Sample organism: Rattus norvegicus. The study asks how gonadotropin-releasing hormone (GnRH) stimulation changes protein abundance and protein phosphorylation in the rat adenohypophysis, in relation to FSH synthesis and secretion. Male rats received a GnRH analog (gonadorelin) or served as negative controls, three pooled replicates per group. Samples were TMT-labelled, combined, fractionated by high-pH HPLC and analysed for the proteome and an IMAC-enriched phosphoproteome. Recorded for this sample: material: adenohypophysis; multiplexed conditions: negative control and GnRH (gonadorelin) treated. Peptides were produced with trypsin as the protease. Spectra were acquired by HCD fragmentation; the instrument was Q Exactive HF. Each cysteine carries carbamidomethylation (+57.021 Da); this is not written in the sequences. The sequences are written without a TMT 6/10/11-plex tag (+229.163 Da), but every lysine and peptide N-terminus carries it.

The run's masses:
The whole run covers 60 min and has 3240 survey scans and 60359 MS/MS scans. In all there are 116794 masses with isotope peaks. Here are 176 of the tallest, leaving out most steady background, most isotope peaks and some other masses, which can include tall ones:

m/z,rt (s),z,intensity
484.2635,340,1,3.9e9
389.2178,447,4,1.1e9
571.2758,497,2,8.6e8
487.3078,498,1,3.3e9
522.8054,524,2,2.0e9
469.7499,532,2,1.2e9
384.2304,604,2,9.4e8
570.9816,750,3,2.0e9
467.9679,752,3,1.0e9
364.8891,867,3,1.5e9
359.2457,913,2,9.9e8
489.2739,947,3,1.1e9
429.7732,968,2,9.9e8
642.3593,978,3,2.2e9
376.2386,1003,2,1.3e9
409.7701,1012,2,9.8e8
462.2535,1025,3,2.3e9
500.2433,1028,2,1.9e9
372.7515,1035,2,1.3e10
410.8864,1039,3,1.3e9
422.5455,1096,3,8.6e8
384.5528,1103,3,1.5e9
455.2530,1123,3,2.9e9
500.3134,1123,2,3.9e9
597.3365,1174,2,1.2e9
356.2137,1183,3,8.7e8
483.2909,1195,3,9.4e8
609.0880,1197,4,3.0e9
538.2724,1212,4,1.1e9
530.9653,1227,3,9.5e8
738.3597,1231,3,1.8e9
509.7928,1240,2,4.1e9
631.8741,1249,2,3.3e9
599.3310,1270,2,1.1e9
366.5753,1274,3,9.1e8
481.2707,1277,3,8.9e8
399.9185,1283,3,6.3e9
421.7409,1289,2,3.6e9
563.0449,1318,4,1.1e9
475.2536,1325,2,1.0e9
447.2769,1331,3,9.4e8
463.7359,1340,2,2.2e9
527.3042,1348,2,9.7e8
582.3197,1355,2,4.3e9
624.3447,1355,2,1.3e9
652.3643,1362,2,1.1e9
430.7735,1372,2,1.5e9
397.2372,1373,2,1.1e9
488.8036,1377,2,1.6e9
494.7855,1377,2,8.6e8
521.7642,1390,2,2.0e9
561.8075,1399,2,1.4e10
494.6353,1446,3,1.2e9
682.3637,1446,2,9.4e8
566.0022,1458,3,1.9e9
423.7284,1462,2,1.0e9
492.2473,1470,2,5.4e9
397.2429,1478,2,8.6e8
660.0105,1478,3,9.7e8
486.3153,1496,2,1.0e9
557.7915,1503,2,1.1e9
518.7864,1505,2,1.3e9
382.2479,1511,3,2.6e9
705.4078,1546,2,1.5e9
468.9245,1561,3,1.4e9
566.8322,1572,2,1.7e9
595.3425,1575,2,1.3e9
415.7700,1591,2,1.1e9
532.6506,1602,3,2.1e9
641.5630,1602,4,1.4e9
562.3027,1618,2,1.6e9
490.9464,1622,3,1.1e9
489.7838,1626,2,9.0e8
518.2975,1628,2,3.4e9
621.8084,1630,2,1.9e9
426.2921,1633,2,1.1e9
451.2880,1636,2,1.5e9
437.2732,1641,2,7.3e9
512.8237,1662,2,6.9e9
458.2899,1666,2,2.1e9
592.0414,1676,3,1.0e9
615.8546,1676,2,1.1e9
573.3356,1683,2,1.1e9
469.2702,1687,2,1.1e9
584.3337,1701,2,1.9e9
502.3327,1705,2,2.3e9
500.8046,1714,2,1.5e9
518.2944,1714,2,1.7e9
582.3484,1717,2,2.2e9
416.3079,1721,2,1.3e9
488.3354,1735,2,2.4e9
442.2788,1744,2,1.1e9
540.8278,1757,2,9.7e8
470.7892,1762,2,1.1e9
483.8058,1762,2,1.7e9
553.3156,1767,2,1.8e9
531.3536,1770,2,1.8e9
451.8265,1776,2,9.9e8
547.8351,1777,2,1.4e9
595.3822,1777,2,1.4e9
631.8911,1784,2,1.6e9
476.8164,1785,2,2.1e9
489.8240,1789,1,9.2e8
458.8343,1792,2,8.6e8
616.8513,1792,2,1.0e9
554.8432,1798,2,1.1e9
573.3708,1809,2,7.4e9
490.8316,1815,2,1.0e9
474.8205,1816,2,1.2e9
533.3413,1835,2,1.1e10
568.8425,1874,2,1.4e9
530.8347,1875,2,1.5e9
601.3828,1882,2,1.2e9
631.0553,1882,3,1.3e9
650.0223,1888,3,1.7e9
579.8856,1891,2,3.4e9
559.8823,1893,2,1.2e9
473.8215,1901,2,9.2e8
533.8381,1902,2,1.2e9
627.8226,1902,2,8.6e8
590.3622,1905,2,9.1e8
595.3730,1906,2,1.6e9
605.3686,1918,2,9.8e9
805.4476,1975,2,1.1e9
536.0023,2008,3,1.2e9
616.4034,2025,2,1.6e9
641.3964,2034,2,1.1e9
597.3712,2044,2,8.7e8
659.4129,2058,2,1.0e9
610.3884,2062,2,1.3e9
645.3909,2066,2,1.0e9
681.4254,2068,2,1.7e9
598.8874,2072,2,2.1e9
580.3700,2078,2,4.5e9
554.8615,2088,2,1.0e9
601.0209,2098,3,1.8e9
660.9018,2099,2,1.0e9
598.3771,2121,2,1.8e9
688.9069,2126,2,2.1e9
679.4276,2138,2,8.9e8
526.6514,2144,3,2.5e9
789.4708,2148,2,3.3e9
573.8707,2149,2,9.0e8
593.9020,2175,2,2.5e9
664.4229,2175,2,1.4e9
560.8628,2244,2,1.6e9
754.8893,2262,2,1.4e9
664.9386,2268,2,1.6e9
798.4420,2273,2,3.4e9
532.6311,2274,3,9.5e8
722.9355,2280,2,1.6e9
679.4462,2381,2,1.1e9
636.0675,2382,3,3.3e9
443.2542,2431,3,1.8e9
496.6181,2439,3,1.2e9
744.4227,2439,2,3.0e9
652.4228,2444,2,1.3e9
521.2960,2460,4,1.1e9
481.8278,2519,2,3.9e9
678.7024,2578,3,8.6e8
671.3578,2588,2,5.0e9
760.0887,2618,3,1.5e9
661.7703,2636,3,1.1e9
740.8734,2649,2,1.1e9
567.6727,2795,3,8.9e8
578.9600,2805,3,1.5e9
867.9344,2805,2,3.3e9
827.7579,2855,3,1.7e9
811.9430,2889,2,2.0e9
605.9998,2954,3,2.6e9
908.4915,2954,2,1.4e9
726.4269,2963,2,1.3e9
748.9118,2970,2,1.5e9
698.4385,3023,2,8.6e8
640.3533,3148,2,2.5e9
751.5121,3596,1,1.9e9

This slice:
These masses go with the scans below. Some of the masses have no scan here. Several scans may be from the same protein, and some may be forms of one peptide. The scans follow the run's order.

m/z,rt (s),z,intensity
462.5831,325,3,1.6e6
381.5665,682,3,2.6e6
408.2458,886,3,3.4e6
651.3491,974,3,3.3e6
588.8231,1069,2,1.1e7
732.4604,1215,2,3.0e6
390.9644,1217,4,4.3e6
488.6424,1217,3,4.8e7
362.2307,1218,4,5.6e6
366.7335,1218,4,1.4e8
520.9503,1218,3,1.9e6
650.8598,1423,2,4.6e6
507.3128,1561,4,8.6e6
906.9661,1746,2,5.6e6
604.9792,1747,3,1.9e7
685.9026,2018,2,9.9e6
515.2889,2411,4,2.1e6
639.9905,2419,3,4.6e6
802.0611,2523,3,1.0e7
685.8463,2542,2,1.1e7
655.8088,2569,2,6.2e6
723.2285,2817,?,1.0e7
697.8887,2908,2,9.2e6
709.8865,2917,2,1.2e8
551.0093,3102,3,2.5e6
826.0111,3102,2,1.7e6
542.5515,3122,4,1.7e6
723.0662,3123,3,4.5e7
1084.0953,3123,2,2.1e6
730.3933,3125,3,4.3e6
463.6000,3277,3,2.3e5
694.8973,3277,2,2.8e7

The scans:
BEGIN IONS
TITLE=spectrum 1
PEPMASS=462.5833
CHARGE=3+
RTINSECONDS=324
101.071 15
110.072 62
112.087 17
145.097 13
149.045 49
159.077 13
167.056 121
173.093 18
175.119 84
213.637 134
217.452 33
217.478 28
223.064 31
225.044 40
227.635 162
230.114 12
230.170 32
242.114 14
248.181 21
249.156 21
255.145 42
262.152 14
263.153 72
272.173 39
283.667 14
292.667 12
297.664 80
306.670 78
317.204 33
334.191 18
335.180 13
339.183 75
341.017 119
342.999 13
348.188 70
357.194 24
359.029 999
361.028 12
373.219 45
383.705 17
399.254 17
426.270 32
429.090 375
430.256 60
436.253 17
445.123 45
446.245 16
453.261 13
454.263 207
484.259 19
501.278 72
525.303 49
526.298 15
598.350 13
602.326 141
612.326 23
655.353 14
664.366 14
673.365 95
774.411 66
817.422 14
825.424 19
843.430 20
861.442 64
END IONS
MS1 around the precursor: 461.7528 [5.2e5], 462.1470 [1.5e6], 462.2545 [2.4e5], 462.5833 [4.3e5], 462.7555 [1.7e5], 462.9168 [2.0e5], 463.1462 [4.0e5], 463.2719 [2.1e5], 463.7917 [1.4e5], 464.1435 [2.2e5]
Likeliest peptide: SHASTATQTPR
P(correct): 99%
Could also be: -
From: Centrosomal protein 170B (Cep170b, D4A1G8)
Assigned peaks: y1 at 175.119, y2 at 272.173, y3 at 373.219, y4 at 501.278, y5 at 602.326, y6 at 673.365, y7 at 774.411, y8 at 861.442, b1 at 317.204, b2 at 454.263, b2 2+ at 227.635, b3 at 525.303, b3 2+ at 263.153, b4 at 612.326, b4 2+ at 306.670, b5 2+ at 357.194, y2-NH3 at 255.145, y4-NH3 at 484.259, y6-H2O at 655.353, y8-H2O at 843.430, b2-H2O at 436.253, b4-H2O 2+ at 297.664, b5-H2O 2+ at 348.188, b6-H2O 2+ at 383.705, a2 at 426.270, immonium Q at 101.071, immonium H at 110.072, immonium R-NH3 at 112.087, tag ion at 230.170

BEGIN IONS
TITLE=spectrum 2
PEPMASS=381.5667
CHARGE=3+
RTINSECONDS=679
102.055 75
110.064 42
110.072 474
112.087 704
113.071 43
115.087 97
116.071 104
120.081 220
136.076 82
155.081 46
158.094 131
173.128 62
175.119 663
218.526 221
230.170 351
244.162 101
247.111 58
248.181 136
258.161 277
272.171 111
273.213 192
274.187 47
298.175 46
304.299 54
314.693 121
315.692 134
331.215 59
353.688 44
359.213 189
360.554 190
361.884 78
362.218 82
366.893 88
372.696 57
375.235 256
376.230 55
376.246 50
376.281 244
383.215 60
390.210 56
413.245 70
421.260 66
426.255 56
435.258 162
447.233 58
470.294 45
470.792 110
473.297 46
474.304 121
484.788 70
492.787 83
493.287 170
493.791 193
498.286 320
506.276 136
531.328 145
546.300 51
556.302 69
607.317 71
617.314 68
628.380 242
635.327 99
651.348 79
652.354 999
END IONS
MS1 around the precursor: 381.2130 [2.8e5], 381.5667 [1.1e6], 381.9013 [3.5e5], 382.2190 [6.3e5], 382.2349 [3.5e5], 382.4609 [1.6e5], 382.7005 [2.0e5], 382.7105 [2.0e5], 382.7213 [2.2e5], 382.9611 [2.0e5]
Likeliest peptide: ERPGVTVR
P(correct): 99%
Could also be: -
From: Centrosomal protein 170B (Cep170b, D4A1G8)
Assigned peaks: y1 at 175.119, y2 at 274.187, y3 at 375.235, y4 at 474.304, y5 at 531.328, y6 at 628.380, y6 2+ at 314.693, b1 at 359.213, b2 2+ at 258.161, b6 2+ at 435.258, b7 2+ at 484.788, y1-NH3 at 158.094, b2-NH3 at 498.286, b3-NH3 2+ at 298.175, b6-H2O 2+ at 426.255, a1 at 331.215, int. PG at 155.081, immonium E at 102.055, immonium R-NH3 at 112.087, tag ion at 230.170

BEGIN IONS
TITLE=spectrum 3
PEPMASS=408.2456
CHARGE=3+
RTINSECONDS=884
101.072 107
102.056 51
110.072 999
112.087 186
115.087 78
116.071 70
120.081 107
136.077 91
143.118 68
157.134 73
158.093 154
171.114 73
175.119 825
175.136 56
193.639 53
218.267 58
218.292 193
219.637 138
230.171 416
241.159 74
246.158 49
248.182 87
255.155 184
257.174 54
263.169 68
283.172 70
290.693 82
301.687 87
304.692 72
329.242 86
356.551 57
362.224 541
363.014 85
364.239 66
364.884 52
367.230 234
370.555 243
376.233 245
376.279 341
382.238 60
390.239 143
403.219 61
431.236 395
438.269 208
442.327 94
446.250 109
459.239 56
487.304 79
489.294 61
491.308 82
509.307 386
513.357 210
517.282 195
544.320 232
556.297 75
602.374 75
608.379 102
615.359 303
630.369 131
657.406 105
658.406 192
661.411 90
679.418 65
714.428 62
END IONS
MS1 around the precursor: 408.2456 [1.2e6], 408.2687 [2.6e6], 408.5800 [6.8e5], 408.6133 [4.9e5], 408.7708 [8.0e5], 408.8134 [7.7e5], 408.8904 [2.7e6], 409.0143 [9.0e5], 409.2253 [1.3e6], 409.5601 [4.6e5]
Likeliest peptide: HAAVALGQAR
P(correct): 99%
Could also be: -
From: Histone-lysine N-methyltransferase 2B (Kmt2b, A0A0G2K1E3)
Assigned peaks: y1 at 175.119, y2 at 246.158, y4 at 431.236, y5 at 544.320, y6 at 615.359, y7 at 714.428, b1 at 367.230, b2 at 438.269, b2 2+ at 219.637, b3 at 509.307, b3 2+ at 255.155, b4 at 608.379, b4 2+ at 304.692, b5 at 679.418, b8 2+ at 489.294, y1-NH3 at 158.093, b5-H2O at 661.411, int. AV-CO at 143.118, int. AV at 171.114, immonium Q at 101.072, immonium H at 110.072, immonium R-NH3 at 112.087, tag ion at 230.171

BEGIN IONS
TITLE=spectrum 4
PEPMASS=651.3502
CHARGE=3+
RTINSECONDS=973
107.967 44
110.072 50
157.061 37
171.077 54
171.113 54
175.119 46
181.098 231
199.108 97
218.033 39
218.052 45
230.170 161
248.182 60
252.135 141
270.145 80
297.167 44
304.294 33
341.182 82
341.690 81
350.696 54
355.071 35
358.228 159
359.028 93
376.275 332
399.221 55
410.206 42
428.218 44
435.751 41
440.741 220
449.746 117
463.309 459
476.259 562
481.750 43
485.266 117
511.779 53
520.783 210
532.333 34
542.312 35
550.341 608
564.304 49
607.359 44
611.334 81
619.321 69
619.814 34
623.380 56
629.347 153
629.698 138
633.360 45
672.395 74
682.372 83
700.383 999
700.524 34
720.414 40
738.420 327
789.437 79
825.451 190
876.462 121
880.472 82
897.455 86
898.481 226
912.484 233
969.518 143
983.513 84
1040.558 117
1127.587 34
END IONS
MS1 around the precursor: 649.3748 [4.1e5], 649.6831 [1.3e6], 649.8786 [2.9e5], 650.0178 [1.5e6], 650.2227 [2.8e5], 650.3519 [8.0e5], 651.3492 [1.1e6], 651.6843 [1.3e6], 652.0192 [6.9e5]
Likeliest peptide: QPSSAPTAASSSTSSK
P(correct): 99%
Could also be: -
From: Leucine-rich repeat-containing protein 41 (Lrrc41, Q5M9H1)
Assigned peaks: y1 at 376.275, y2 at 463.309, y3 at 550.341, y5 at 738.420, y6 at 825.451, y7 at 912.484, y8 at 983.513, b1 at 358.228, b3 at 542.312, b4 at 629.347, b5 at 700.383, b7 at 898.481, b8 at 969.518, b9 at 1040.558, b10 at 1127.587, y3-H2O at 532.333, y5-H2O at 720.414, b4-H2O at 611.334, b5-H2O at 682.372, b7-H2O at 880.472, int. PT-CO at 171.113, int. PT-H2O at 181.098, int. PT at 199.108, int. APT-H2O at 252.135, int. APT at 270.145, int. APTA at 341.182, tag ion at 230.170

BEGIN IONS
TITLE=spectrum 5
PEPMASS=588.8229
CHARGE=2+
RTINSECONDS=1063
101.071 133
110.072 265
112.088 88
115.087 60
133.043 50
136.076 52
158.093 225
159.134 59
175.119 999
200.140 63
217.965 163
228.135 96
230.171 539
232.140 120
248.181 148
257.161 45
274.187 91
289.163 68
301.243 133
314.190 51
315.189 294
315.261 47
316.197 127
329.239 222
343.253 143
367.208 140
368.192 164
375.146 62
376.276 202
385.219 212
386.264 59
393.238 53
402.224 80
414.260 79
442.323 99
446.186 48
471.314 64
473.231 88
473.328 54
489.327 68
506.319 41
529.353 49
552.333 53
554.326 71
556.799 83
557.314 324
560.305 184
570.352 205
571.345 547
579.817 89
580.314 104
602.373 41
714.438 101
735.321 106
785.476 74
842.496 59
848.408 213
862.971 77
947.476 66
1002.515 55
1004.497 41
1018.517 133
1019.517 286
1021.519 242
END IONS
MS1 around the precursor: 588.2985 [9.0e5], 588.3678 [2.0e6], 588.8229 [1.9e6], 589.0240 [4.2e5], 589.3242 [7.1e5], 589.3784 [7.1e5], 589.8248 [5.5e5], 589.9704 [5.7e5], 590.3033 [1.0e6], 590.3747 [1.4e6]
Likeliest peptide: VLSGQAGCR
P(correct): 99%
Could also be: -
From: Leucine-rich repeat-containing protein 41 (Lrrc41, Q5M9H1)
Assigned peaks: y1 at 175.119, y7 at 735.321, y8 at 848.408, b1 at 329.239, b2 at 442.323, b3 at 529.353, b5 at 714.438, b6 at 785.476, b7 at 842.496, b8 at 1002.515, y1-NH3 at 158.093, y3-NH3 at 375.146, y4-NH3 at 446.186, a1 at 301.243, parent-H2O 2+ at 579.817, parent-NH3 2+ at 580.314, immonium Q at 101.071, immonium R-NH3 at 112.088, immonium C(cam) at 133.043, tag ion at 230.171

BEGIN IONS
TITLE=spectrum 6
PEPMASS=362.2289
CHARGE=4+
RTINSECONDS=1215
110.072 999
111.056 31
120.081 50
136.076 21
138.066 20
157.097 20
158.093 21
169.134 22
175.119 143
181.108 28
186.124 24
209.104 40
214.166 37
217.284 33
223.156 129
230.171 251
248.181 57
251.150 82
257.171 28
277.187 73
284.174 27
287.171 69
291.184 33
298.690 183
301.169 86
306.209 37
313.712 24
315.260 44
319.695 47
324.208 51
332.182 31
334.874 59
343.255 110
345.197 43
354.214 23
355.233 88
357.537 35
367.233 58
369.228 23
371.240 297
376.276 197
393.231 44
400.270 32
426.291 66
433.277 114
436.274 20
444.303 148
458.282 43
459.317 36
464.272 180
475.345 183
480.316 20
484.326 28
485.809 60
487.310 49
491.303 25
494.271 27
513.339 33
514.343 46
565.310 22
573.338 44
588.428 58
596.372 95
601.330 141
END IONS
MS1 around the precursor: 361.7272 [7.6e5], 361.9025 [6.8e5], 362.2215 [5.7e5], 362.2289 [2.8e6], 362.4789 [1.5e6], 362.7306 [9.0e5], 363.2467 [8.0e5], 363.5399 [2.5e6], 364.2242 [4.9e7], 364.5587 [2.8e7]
Likeliest peptide: LTHGVLHT(-h2o)K
P(correct): 90%
Could also be: -
From: 5'-3' exonuclease PLD3 (Pld3, Q5FVH2)
Assigned peaks: y1 at 376.276, y2 at 459.317, y3 at 596.372, y3 2+ at 298.690, y4 2+ at 355.233, y6 2+ at 433.277, y7 3+ at 334.874, b1 at 343.255, b2 at 444.303, b3 2+ at 291.184, b4 2+ at 319.695, b5 2+ at 369.228, b2-H2O at 426.291, a1 at 315.260, int. GV at 157.097, int. LH-CO at 223.156, int. LH at 251.150, immonium H at 110.072, tag ion at 230.171

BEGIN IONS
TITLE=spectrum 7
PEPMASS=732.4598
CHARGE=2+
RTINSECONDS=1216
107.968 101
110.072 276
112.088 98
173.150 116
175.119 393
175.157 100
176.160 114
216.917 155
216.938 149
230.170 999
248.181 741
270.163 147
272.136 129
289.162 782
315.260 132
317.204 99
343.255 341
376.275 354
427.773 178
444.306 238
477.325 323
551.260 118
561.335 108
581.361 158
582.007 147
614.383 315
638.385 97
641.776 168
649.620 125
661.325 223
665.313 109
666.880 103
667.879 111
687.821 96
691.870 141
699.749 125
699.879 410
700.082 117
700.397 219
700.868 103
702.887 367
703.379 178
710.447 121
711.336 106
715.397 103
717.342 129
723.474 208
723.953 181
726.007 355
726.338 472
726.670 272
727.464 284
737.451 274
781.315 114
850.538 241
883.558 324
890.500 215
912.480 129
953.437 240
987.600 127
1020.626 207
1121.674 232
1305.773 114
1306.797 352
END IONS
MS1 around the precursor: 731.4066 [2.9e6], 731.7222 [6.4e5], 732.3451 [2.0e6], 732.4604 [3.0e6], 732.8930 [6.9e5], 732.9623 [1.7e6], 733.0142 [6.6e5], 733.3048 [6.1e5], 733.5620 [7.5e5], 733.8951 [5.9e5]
Relative to scan 6, this peptide measures about 18.02 Da heavier. Shared peaks include scan 6's b1, b2 and y1. Shifted by that mass: scan 6's y2 to 477.325, y3 to 614.383.
Likeliest peptide: LTHGVLHTK
P(correct): 99%
Could also be: -
From: 5'-3' exonuclease PLD3 (Pld3, Q5FVH2)
Assigned peaks: y1 at 376.275, y2 at 477.325, y3 at 614.383, y4 at 727.464, y6 at 883.558, y7 at 1020.626, y8 at 1121.674, y8 2+ at 561.335, b1 at 343.255, b2 at 444.306, b3 at 581.361, b4 at 638.385, b5 at 737.451, b6 at 850.538, b7 at 987.600, y4-NH3 at 710.447, a1 at 315.260, parent-NH3 2+ at 723.953, immonium H at 110.072, tag ion at 230.170

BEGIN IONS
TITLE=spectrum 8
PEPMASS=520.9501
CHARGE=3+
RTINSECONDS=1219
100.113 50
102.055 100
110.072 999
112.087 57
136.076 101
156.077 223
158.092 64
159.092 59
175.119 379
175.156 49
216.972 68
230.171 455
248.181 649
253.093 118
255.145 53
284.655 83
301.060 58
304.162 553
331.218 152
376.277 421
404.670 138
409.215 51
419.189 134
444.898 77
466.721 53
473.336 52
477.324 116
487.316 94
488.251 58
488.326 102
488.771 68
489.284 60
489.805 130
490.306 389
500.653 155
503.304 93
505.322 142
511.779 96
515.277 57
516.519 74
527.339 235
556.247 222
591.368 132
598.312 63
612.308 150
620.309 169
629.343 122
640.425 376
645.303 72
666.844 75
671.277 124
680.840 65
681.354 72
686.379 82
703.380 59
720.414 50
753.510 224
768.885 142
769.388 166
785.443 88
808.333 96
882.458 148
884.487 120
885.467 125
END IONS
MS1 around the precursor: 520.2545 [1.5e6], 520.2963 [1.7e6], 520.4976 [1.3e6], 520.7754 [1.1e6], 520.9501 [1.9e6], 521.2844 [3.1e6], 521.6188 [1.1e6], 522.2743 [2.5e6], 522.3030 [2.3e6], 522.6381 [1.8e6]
Likeliest peptide: TPVLLHDHN(deam)ER
P(correct): 99%
Could also be: -
From: Aminoacylase-1A (Acy1a, Q6AYS7) (or a close relative)
Assigned peaks: y1 at 175.119, y2 at 304.162, y3 at 419.189, y4 at 556.247, y5 at 671.277, y6 at 808.333, y6 2+ at 404.670, b1 at 331.218, b3 at 527.339, b4 at 640.425, b5 at 753.510, b7 2+ at 503.304, b9 2+ at 629.343, y1-NH3 at 158.092, parent-NH3 3+ at 515.277, immonium E at 102.055, immonium H at 110.072, immonium R-NH3 at 112.087, tag ion at 230.171

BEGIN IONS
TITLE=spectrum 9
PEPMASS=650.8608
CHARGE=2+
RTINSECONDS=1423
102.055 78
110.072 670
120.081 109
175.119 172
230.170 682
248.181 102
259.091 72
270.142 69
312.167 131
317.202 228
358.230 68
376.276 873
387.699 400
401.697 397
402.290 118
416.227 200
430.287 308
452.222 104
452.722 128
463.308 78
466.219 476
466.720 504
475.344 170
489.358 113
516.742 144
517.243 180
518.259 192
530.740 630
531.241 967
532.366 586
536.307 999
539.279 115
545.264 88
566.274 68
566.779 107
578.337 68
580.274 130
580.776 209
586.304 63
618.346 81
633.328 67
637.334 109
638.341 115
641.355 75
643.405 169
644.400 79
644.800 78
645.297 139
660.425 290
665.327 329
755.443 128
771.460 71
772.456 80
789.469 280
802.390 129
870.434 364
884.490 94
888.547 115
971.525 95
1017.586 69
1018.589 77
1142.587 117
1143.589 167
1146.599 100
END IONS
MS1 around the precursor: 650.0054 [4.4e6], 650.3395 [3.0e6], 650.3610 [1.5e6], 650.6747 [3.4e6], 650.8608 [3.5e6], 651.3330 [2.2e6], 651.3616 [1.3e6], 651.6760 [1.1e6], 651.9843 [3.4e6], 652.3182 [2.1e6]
Likeliest peptide: SIPVEESPGR at M+1
P(correct): 80%
Could also be: -
From: Metal transporter (Cnnm3, D4ACK7), if the peptide is right
Assigned peaks: y1 at 175.119, y4 at 416.227, y5 at 545.264, y8 at 870.434, b1 at 317.202, b2 at 430.287, b5 at 755.443, b6 at 884.490, b7 at 971.525, y3-NH3 at 312.167, a2 at 402.290, parent-H2O 2+ at 641.355, immonium E at 102.055, tag ion at 230.170

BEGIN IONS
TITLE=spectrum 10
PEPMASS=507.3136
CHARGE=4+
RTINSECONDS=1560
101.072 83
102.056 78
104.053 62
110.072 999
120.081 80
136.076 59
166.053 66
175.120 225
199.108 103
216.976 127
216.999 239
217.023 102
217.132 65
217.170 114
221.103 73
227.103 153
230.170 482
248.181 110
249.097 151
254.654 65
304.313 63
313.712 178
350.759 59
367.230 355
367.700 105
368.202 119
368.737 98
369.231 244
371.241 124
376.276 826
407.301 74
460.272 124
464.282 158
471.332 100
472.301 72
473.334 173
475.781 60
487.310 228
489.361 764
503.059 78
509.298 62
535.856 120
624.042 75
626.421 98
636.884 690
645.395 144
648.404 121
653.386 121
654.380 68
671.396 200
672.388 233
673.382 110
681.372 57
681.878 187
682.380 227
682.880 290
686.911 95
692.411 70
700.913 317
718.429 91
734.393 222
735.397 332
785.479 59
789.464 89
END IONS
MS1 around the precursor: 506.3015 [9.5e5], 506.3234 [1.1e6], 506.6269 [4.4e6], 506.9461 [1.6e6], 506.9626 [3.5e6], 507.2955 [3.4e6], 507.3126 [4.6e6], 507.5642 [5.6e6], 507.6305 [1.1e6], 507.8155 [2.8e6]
Likeliest peptide: KLIQESDQHLK
P(correct): 99%
Could also be: -
From: Transcription elongation regulator 1 (Tcerg1, A0ABK0LU61)
Assigned peaks: y1 at 376.276, y2 at 489.361, y3 at 626.421, y3 2+ at 313.712, b2 2+ at 350.759, b3 2+ at 407.301, b4 2+ at 471.332, b5 2+ at 535.856, b7 2+ at 636.884, b8 2+ at 700.913, y4-NH3 2+ at 369.231, parent-NH3 4+ at 503.059, immonium Q at 101.072, immonium E at 102.056, immonium H at 110.072, tag ion at 230.170

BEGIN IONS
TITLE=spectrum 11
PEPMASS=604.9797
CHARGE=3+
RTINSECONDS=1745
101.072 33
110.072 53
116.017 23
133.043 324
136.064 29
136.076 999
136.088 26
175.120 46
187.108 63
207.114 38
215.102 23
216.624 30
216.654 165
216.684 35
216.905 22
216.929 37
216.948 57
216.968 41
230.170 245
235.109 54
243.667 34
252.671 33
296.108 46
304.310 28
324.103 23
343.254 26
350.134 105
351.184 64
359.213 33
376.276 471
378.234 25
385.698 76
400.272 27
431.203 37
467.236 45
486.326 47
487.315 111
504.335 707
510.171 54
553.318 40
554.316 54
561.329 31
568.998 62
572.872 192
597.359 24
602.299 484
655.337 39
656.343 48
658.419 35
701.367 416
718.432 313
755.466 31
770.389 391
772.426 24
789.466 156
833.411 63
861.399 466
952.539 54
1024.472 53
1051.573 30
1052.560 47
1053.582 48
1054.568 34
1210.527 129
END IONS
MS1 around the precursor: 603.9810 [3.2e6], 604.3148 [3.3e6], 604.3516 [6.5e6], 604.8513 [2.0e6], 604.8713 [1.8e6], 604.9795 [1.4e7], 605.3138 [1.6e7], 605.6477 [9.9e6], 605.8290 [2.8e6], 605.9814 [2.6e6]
Likeliest peptide: EAGDVCYADVQK
P(correct): 99%
Could also be: -
From: Serine/arginine-rich splicing factor 9 (Srsf9, Q5PPI1)
Assigned peaks: y1 at 376.276, y2 at 504.335, y2 2+ at 252.671, y4 at 718.432, y5 at 789.466, y6 at 952.539, b1 at 359.213, b4 at 602.299, b5 at 701.367, b6 at 861.399, b9 at 1210.527, y2-H2O at 486.326, int. DV-CO at 187.108, int. YA-CO at 207.114, int. DV at 215.102, int. YA at 235.109, int. CY-CO at 296.108, int. CY at 324.103, int. YAD at 350.134, immonium Q at 101.072, immonium C(cam) at 133.043, immonium Y at 136.076, tag ion at 230.170

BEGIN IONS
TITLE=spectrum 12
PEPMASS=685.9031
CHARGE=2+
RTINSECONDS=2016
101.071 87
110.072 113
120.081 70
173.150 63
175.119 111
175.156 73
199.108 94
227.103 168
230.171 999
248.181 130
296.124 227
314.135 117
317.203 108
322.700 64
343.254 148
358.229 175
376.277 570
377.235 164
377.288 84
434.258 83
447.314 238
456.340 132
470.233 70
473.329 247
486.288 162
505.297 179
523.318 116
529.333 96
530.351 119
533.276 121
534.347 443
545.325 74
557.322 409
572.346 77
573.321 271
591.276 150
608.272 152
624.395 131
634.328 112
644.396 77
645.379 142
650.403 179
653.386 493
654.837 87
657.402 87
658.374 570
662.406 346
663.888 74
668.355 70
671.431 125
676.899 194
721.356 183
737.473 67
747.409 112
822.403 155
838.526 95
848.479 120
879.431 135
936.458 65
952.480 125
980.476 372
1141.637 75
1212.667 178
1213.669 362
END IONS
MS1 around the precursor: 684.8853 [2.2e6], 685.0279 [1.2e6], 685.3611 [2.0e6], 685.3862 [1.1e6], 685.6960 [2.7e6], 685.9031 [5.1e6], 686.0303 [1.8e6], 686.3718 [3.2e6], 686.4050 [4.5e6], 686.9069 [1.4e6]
Likeliest peptide: SSETLTFK
P(correct): 90%
Could also be: -
From: DNA methyltransferase 1-associated protein 1 (Dmap1, F7FQE3)
Assigned peaks: y1 at 376.277, y3 at 624.395, y4 at 737.473, y5 at 838.526, b1 at 317.203, b3 at 533.276, b4 at 634.328, b5 at 747.409, parent-H2O 2+ at 676.899, immonium F at 120.081, tag ion at 230.171
Probably mixed in: SCMLTGTPESVQSAK (3+), giving y2 at 447.314, y3 at 534.347, b3 at 608.272, y4 at 662.406, b4 at 721.356, b5 at 822.403, b6 at 879.431, b7 at 980.476

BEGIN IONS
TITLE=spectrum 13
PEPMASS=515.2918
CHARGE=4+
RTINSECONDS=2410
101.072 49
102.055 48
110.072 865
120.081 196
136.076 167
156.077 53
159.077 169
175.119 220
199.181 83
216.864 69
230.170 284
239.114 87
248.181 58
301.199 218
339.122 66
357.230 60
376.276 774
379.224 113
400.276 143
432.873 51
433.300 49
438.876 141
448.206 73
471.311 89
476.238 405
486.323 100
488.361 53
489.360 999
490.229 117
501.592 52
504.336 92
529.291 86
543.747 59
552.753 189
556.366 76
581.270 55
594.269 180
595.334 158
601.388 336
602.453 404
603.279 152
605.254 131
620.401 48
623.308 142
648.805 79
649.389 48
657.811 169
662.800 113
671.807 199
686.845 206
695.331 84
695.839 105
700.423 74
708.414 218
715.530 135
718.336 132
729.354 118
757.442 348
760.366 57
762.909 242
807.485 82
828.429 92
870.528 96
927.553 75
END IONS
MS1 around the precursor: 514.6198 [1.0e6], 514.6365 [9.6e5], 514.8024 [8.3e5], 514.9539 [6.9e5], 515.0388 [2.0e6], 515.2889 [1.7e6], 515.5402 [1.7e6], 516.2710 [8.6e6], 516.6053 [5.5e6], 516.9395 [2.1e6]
Likeliest peptide: MDFHTQDTHLILK at M+1
P(correct): 90%
Could also be: -
From: Centrosomal protein 170B (Cep170b, D4A1G8)
Assigned peaks: y1 at 376.276, y2 at 489.360, y4 at 715.530, y9 2+ at 649.389, b2 at 476.238, b3 at 623.308, b4 at 760.366, b7 2+ at 552.753, b8 2+ at 603.279, b9 2+ at 671.807, b9 3+ at 448.206, b7-H2O 2+ at 543.747, b8-H2O 2+ at 594.269, b9-H2O 2+ at 662.800, int. HT at 239.114, immonium Q at 101.072, immonium H at 110.072, immonium F at 120.081, tag ion at 230.170

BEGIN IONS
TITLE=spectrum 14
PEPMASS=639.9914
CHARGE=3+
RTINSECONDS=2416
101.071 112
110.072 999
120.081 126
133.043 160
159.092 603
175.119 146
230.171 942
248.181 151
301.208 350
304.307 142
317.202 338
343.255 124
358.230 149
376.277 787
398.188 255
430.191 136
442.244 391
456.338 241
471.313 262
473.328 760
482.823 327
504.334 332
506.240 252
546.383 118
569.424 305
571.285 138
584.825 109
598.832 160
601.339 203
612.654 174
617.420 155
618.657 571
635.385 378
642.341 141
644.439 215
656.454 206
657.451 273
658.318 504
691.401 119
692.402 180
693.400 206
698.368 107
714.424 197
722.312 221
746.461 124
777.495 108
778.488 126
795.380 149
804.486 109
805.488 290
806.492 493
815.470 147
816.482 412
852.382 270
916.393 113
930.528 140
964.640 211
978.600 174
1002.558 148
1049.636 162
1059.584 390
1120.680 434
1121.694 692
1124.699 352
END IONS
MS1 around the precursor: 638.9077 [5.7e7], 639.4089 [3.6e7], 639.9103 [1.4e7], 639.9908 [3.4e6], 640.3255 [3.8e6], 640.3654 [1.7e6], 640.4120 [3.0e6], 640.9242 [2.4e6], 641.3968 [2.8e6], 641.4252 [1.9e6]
Likeliest peptide: LLISCWGHSEPSM(ox)R
P(correct): 99%
Could also be: -
From: 5'-3' exonuclease PLD3 (Pld3, Q5FVH2)
Assigned peaks: y1 at 175.119, y4 at 506.240, y6 at 722.312, y7 2+ at 430.191, y8 at 916.393, b1 at 343.255, b2 at 456.338, b3 at 569.424, b4 at 656.454, b5 at 816.482, b6 at 1002.558, b7 at 1059.584, b8 2+ at 598.832, b9 2+ at 642.341, y4-CH4SO at 442.244, y5-CH4SO at 571.285, y6-CH4SO at 658.318, y7-CH4SO 2+ at 398.188, parent-CH4SO 3+ at 618.657, immonium H at 110.072, immonium C(cam) at 133.043, immonium W at 159.092, tag ion at 230.171
Probably mixed in: AGLYGLPK (2+), giving b2 at 358.230, y1 at 376.277, b3 at 471.313, y2 at 473.328, b5 at 691.401, b6 at 804.486, y5 at 806.492

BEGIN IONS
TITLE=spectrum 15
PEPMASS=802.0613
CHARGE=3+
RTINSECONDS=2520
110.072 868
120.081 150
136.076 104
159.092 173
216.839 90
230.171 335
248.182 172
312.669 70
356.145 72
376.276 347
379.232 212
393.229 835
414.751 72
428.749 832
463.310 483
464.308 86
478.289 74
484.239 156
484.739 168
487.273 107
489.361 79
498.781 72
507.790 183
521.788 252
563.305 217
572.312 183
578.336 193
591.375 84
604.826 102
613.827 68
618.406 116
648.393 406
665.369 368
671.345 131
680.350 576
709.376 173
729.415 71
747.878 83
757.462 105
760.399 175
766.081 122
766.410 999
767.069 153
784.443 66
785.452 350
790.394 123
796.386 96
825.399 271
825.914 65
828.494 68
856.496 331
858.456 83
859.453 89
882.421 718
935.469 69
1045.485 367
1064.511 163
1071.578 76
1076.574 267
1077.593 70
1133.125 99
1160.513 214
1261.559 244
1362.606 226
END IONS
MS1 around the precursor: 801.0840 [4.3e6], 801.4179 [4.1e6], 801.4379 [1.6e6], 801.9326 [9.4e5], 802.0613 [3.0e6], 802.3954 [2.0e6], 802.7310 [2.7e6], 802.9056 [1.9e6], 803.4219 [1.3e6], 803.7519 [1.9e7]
Likeliest peptide: FTIGHAWTTDYGCSDSK
P(correct): 99%
Could also be: -
From: Prolyl endopeptidase (Prep, O70196)
Assigned peaks: y1 at 376.276, y2 at 463.310, y3 at 578.336, y4 at 665.369, y5 at 825.399, y6 at 882.421, y7 at 1045.485, y8 at 1160.513, y9 at 1261.559, y10 at 1362.606, b2 at 478.289, b3 at 591.375, b4 at 648.393, b5 at 785.452, b5 2+ at 393.229, b6 at 856.496, b6 2+ at 428.749, b7 2+ at 521.788, b8 2+ at 572.312, b10 2+ at 680.350, b12 2+ at 790.394, b8-H2O 2+ at 563.305, b9-H2O 2+ at 613.827, b10-H2O 2+ at 671.345, a5 at 757.462, a6 at 828.494, parent-NH3 3+ at 796.386, immonium H at 110.072, immonium F at 120.081, immonium Y at 136.076, immonium W at 159.092, tag ion at 230.171

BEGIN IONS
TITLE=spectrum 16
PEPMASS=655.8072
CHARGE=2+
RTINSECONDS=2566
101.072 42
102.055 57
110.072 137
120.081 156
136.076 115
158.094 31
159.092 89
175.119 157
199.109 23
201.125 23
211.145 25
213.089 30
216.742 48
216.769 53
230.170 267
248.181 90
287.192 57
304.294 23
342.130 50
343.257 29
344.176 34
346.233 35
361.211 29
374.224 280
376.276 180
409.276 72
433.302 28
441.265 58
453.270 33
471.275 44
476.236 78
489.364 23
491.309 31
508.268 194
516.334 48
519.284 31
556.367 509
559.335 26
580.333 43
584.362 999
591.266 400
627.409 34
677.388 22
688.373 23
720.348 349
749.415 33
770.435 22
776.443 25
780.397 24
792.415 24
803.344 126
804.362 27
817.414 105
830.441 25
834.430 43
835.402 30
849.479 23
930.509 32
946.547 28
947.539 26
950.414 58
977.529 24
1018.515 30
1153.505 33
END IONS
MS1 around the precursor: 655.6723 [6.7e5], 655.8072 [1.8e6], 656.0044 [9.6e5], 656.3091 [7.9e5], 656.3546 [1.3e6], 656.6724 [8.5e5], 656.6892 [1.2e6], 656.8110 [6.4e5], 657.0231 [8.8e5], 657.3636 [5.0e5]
Likeliest peptide: MDDPDFWR
P(correct): 95%
Could also be: -
From: Ribosome biogenesis protein BOP1 (Bop1, Q562C2)
Assigned peaks: y1 at 175.119, y3 at 508.268, y5 at 720.348, b1 at 361.211, b2 at 476.236, b3 at 591.266, b5 at 803.344, b6 at 950.414, y1-NH3 at 158.094, y2-NH3 at 344.176, immonium F at 120.081, immonium W at 159.092, tag ion at 230.170

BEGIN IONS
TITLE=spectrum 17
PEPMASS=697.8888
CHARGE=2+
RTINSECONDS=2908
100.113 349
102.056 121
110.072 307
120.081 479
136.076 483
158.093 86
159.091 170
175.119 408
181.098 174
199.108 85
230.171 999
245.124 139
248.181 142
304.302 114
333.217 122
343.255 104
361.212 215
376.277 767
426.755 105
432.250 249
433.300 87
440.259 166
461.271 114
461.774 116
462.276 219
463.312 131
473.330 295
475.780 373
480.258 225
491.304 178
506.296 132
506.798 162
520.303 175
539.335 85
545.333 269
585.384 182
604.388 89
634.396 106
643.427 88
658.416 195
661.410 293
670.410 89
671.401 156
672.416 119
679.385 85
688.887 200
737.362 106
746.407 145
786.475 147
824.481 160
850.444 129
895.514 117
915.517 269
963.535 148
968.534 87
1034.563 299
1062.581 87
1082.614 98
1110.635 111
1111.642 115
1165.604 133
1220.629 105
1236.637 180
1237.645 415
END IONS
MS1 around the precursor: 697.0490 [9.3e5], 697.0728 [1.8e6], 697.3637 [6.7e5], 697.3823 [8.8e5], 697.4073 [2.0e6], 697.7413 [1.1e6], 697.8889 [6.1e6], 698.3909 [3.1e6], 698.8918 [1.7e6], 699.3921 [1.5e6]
Likeliest peptide: MALLQEFASR
P(correct): 99%
Could also be: -
From: Centrosomal protein 170B (Cep170b, D4A1G8)
Assigned peaks: y1 at 175.119, y4 at 480.258, y6 at 737.362, y7 at 850.444, y8 at 963.535, y9 at 1034.563, b1 at 361.212, b2 at 432.250, b3 at 545.333, b4 at 658.416, b5 at 786.475, b6 at 915.517, b7 at 1062.581, y1-NH3 at 158.093, y2-NH3 at 245.124, a1 at 333.217, parent-H2O 2+ at 688.887, immonium E at 102.056, immonium F at 120.081, tag ion at 230.171

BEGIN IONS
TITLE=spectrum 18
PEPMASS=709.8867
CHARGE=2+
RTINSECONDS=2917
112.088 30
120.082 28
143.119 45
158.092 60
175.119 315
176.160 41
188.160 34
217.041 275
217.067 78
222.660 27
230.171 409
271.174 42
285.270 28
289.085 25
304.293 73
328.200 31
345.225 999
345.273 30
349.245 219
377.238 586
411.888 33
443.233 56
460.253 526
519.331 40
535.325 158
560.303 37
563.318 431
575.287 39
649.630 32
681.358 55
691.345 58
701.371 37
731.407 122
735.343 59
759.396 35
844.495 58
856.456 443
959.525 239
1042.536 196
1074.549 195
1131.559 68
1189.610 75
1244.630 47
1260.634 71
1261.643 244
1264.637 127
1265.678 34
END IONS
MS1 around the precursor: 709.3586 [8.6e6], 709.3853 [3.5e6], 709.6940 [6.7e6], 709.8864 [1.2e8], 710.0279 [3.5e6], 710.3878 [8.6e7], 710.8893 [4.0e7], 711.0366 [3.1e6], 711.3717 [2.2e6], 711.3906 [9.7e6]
Likeliest peptide: FWPAIDDGLR
P(correct): 99%
Could also be: -
From: 5'-3' exonuclease PLD3 (Pld3, Q5FVH2)
Assigned peaks: y1 at 175.119, y3 at 345.225, y4 at 460.253, y5 at 575.287, y7 at 759.396, y8 at 856.456, y9 at 1042.536, b1 at 377.238, b2 at 563.318, b4 at 731.407, b5 at 844.495, b6 at 959.525, b7 at 1074.549, b8 at 1131.559, y1-NH3 at 158.092, y2-NH3 at 271.174, y3-NH3 at 328.200, y4-NH3 at 443.233, a1 at 349.245, a2 at 535.325, parent-NH3 2+ at 701.371, immonium R-NH3 at 112.088, immonium F at 120.082, tag ion at 230.171

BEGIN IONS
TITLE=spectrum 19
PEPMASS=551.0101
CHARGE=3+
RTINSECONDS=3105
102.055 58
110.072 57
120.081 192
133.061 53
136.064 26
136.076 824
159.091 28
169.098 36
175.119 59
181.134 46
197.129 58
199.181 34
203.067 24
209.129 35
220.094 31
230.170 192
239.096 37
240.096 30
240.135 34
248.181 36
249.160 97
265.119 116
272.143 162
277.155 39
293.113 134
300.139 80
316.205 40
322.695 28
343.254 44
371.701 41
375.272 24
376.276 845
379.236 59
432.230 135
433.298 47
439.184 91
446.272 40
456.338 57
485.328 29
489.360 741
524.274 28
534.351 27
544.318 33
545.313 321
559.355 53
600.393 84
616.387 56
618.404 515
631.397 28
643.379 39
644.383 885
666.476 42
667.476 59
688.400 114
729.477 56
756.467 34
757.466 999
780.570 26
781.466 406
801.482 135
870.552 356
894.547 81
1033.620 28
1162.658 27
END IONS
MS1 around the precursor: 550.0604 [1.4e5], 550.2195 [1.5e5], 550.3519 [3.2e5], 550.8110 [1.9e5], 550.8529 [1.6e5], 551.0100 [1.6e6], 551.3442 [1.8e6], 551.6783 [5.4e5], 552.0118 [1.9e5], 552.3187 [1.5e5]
Likeliest peptide: SDLVLLYELK
P(correct): 99%
Could also be: -
From: DNA methyltransferase 1-associated protein 1 (Dmap1, F7FQE3)
Assigned peaks: y1 at 376.276, y2 at 489.360, y3 at 618.404, y4 at 781.466, y5 at 894.547, b2 at 432.230, b3 at 545.313, b4 at 644.383, b5 at 757.466, b6 at 870.552, b7 at 1033.620, b8 at 1162.658, y3-H2O at 600.393, a4 at 616.387, int. LY-CO at 249.160, int. YE-CO at 265.119, int. LY at 277.155, int. YE at 293.113, immonium E at 102.055, immonium Y at 136.076, tag ion at 230.170

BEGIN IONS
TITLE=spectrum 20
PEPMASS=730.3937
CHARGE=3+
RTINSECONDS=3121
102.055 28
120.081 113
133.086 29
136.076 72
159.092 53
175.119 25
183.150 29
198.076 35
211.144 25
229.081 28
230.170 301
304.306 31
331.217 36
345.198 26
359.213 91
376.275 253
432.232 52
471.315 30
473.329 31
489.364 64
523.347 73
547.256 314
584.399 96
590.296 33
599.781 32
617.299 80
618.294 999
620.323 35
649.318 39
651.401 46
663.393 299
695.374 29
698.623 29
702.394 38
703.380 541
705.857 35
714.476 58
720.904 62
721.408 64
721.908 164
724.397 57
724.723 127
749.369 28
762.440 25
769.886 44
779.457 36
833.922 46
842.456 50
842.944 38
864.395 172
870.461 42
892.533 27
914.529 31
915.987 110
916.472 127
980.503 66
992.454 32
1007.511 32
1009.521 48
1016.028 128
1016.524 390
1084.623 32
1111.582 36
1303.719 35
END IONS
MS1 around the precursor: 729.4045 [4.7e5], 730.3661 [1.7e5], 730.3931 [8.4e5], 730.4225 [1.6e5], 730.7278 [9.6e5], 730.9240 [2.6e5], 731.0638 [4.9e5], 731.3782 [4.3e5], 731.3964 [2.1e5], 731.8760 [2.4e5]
Likeliest peptide: no confident match

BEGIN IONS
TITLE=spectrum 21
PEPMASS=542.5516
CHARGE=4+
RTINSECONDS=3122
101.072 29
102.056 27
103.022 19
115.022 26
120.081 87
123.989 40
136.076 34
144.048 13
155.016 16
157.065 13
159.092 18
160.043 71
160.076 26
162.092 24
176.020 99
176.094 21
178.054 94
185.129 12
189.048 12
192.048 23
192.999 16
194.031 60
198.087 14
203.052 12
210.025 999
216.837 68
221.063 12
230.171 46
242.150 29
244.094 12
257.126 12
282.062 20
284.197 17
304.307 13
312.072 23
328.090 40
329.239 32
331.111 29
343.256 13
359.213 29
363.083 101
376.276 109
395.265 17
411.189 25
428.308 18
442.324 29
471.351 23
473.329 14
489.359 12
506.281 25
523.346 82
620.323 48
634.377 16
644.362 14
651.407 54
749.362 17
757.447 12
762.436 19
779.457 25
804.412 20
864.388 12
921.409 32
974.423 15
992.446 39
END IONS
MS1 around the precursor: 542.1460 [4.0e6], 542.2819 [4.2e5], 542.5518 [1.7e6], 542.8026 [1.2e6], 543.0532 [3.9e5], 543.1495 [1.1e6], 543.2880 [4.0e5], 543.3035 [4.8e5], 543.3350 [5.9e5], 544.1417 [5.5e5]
Likeliest peptide: EFNEDGALAVLQQFK
P(correct): 99%
Could also be: -
From: Heterogeneous nuclear ribonucleoprotein Q (Syncrip, M0R735)
Assigned peaks: y1 at 376.276, y2 at 523.346, y3 at 651.407, y4 at 779.457, b1 at 359.213, b2 at 506.281, b3 at 620.323, b4 at 749.362, b5 at 864.388, b6 at 921.409, b7 at 992.446, y3-NH3 at 634.377, y4-NH3 at 762.436, b7-H2O at 974.423, int. GAL at 242.150, int. DGA at 244.094, int. LAV at 284.197, immonium Q at 101.072, immonium E at 102.056, immonium F at 120.081, tag ion at 230.171

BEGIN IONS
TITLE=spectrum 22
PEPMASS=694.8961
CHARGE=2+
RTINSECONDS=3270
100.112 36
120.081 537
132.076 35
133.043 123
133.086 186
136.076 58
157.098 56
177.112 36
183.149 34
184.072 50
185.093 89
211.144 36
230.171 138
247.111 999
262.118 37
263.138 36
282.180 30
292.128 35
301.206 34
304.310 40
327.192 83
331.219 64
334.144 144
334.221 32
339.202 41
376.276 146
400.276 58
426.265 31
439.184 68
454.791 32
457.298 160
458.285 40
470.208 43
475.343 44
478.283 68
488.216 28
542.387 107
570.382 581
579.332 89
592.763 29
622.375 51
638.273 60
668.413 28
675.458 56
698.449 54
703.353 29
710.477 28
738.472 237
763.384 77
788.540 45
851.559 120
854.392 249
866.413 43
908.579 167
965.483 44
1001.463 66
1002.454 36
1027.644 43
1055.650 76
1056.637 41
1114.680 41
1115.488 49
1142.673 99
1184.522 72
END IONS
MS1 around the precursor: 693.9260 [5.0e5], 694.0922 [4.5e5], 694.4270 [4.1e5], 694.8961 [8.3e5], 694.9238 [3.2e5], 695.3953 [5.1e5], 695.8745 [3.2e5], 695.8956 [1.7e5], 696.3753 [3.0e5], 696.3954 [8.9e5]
Likeliest peptide: AVGIPALGFSPM
P(correct): 99%
Could also be: -
From: Aminoacylase-1A (Acy1a, Q6AYS7) (or a close relative)
Assigned peaks: y2 at 247.111, y3 at 334.144, b1 at 301.206, b2 at 400.276, b3 at 457.298, b4 at 570.382, b6 at 738.472, b7 at 851.559, b8 at 908.579, b9 at 1055.650, b10 at 1142.673, a4 at 542.387, a6 at 710.477, a10 at 1114.680, int. VG at 157.098, int. IP-CO at 183.149, int. SP at 185.093, int. IP at 211.144, int. IPA at 282.180, int. GFS at 292.128, int. GIPA at 339.202, immonium F at 120.081, tag ion at 230.171

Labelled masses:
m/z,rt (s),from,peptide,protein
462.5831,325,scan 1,SHASTATQTPR,Cep170b
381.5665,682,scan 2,ERPGVTVR,Cep170b
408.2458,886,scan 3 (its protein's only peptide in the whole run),HAAVALGQAR,Kmt2b (rests on one peptide)
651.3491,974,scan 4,QPSSAPTAASSSTSSK,Lrrc41
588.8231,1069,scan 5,VLSGQAGCR,Lrrc41
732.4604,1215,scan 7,LTHGVLHTK,Pld3
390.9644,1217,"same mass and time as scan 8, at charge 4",TPVLLHDHN(deam)ER,Acy1a (or a close relative)
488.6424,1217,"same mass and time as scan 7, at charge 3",LTHGVLHTK,Pld3
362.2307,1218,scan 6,LTHGVLHT(-h2o)K,Pld3
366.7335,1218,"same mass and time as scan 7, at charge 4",LTHGVLHTK,Pld3
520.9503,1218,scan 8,TPVLLHDHN(deam)ER,Acy1a (or a close relative)
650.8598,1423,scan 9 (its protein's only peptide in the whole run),SIPVEESPGR at M+1 (uncertain),"Cnnm3, if the peptide is right (rests on one peptide)"
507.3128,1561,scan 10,KLIQESDQHLK,Tcerg1
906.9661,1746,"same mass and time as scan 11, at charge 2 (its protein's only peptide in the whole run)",EAGDVCYADVQK,Srsf9 (rests on one peptide)
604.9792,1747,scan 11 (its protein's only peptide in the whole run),EAGDVCYADVQK,Srsf9 (rests on one peptide)
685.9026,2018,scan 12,SSETLTFK,Dmap1
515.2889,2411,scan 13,MDFHTQDTHLILK at M+1,Cep170b
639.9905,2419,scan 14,LLISCWGHSEPSM(ox)R,Pld3
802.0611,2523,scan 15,FTIGHAWTTDYGCSDSK,Prep
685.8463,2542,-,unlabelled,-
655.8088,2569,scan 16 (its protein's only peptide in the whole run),MDDPDFWR,Bop1 (rests on one peptide)
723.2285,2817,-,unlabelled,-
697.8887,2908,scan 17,MALLQEFASR,Cep170b
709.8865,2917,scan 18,FWPAIDDGLR,Pld3
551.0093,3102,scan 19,SDLVLLYELK,Dmap1
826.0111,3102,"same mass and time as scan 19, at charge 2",SDLVLLYELK,Dmap1
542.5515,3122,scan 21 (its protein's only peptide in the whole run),EFNEDGALAVLQQFK,Syncrip (rests on one peptide)
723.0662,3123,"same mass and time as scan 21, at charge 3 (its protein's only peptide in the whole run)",EFNEDGALAVLQQFK,Syncrip (rests on one peptide)
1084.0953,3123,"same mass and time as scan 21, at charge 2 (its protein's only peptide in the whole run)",EFNEDGALAVLQQFK,Syncrip (rests on one peptide)
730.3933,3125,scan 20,unlabelled,-
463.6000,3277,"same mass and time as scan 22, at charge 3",AVGIPALGFSPM,Acy1a (or a close relative)
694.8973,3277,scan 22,AVGIPALGFSPM,Acy1a (or a close relative)

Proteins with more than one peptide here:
- Scans 1, 2, 13 and 17: 4 peptides of Centrosomal protein 170B (Cep170b, D4A1G8). These scans cover residues 444-451, 626-635, 897-909 and 1264-1274 of its 1575 residues.
- Scans 4 and 5: 2 peptides of Leucine-rich repeat-containing protein 41 (Lrrc41, Q5M9H1). These scans cover residues 356-371 and 509-517 of its 808 residues.
- Scans 6, 7, 14 and 18: 3 peptides of 5'-3' exonuclease PLD3 (Pld3, Q5FVH2). These scans cover residues 193-201, 339-348 and 360-373 of its 488 residues.
- Scans 8 and 22: 2 peptides of Aminoacylase-1A (Acy1a, Q6AYS7). These scans cover residues 354-365 and 368-378 of its 408 residues. Each could also come from a close relative.
- Scans 12 and 19: 2 peptides of DNA methyltransferase 1-associated protein 1 (Dmap1, F7FQE3). These scans cover residues 41-48 and 369-378 of its 468 residues.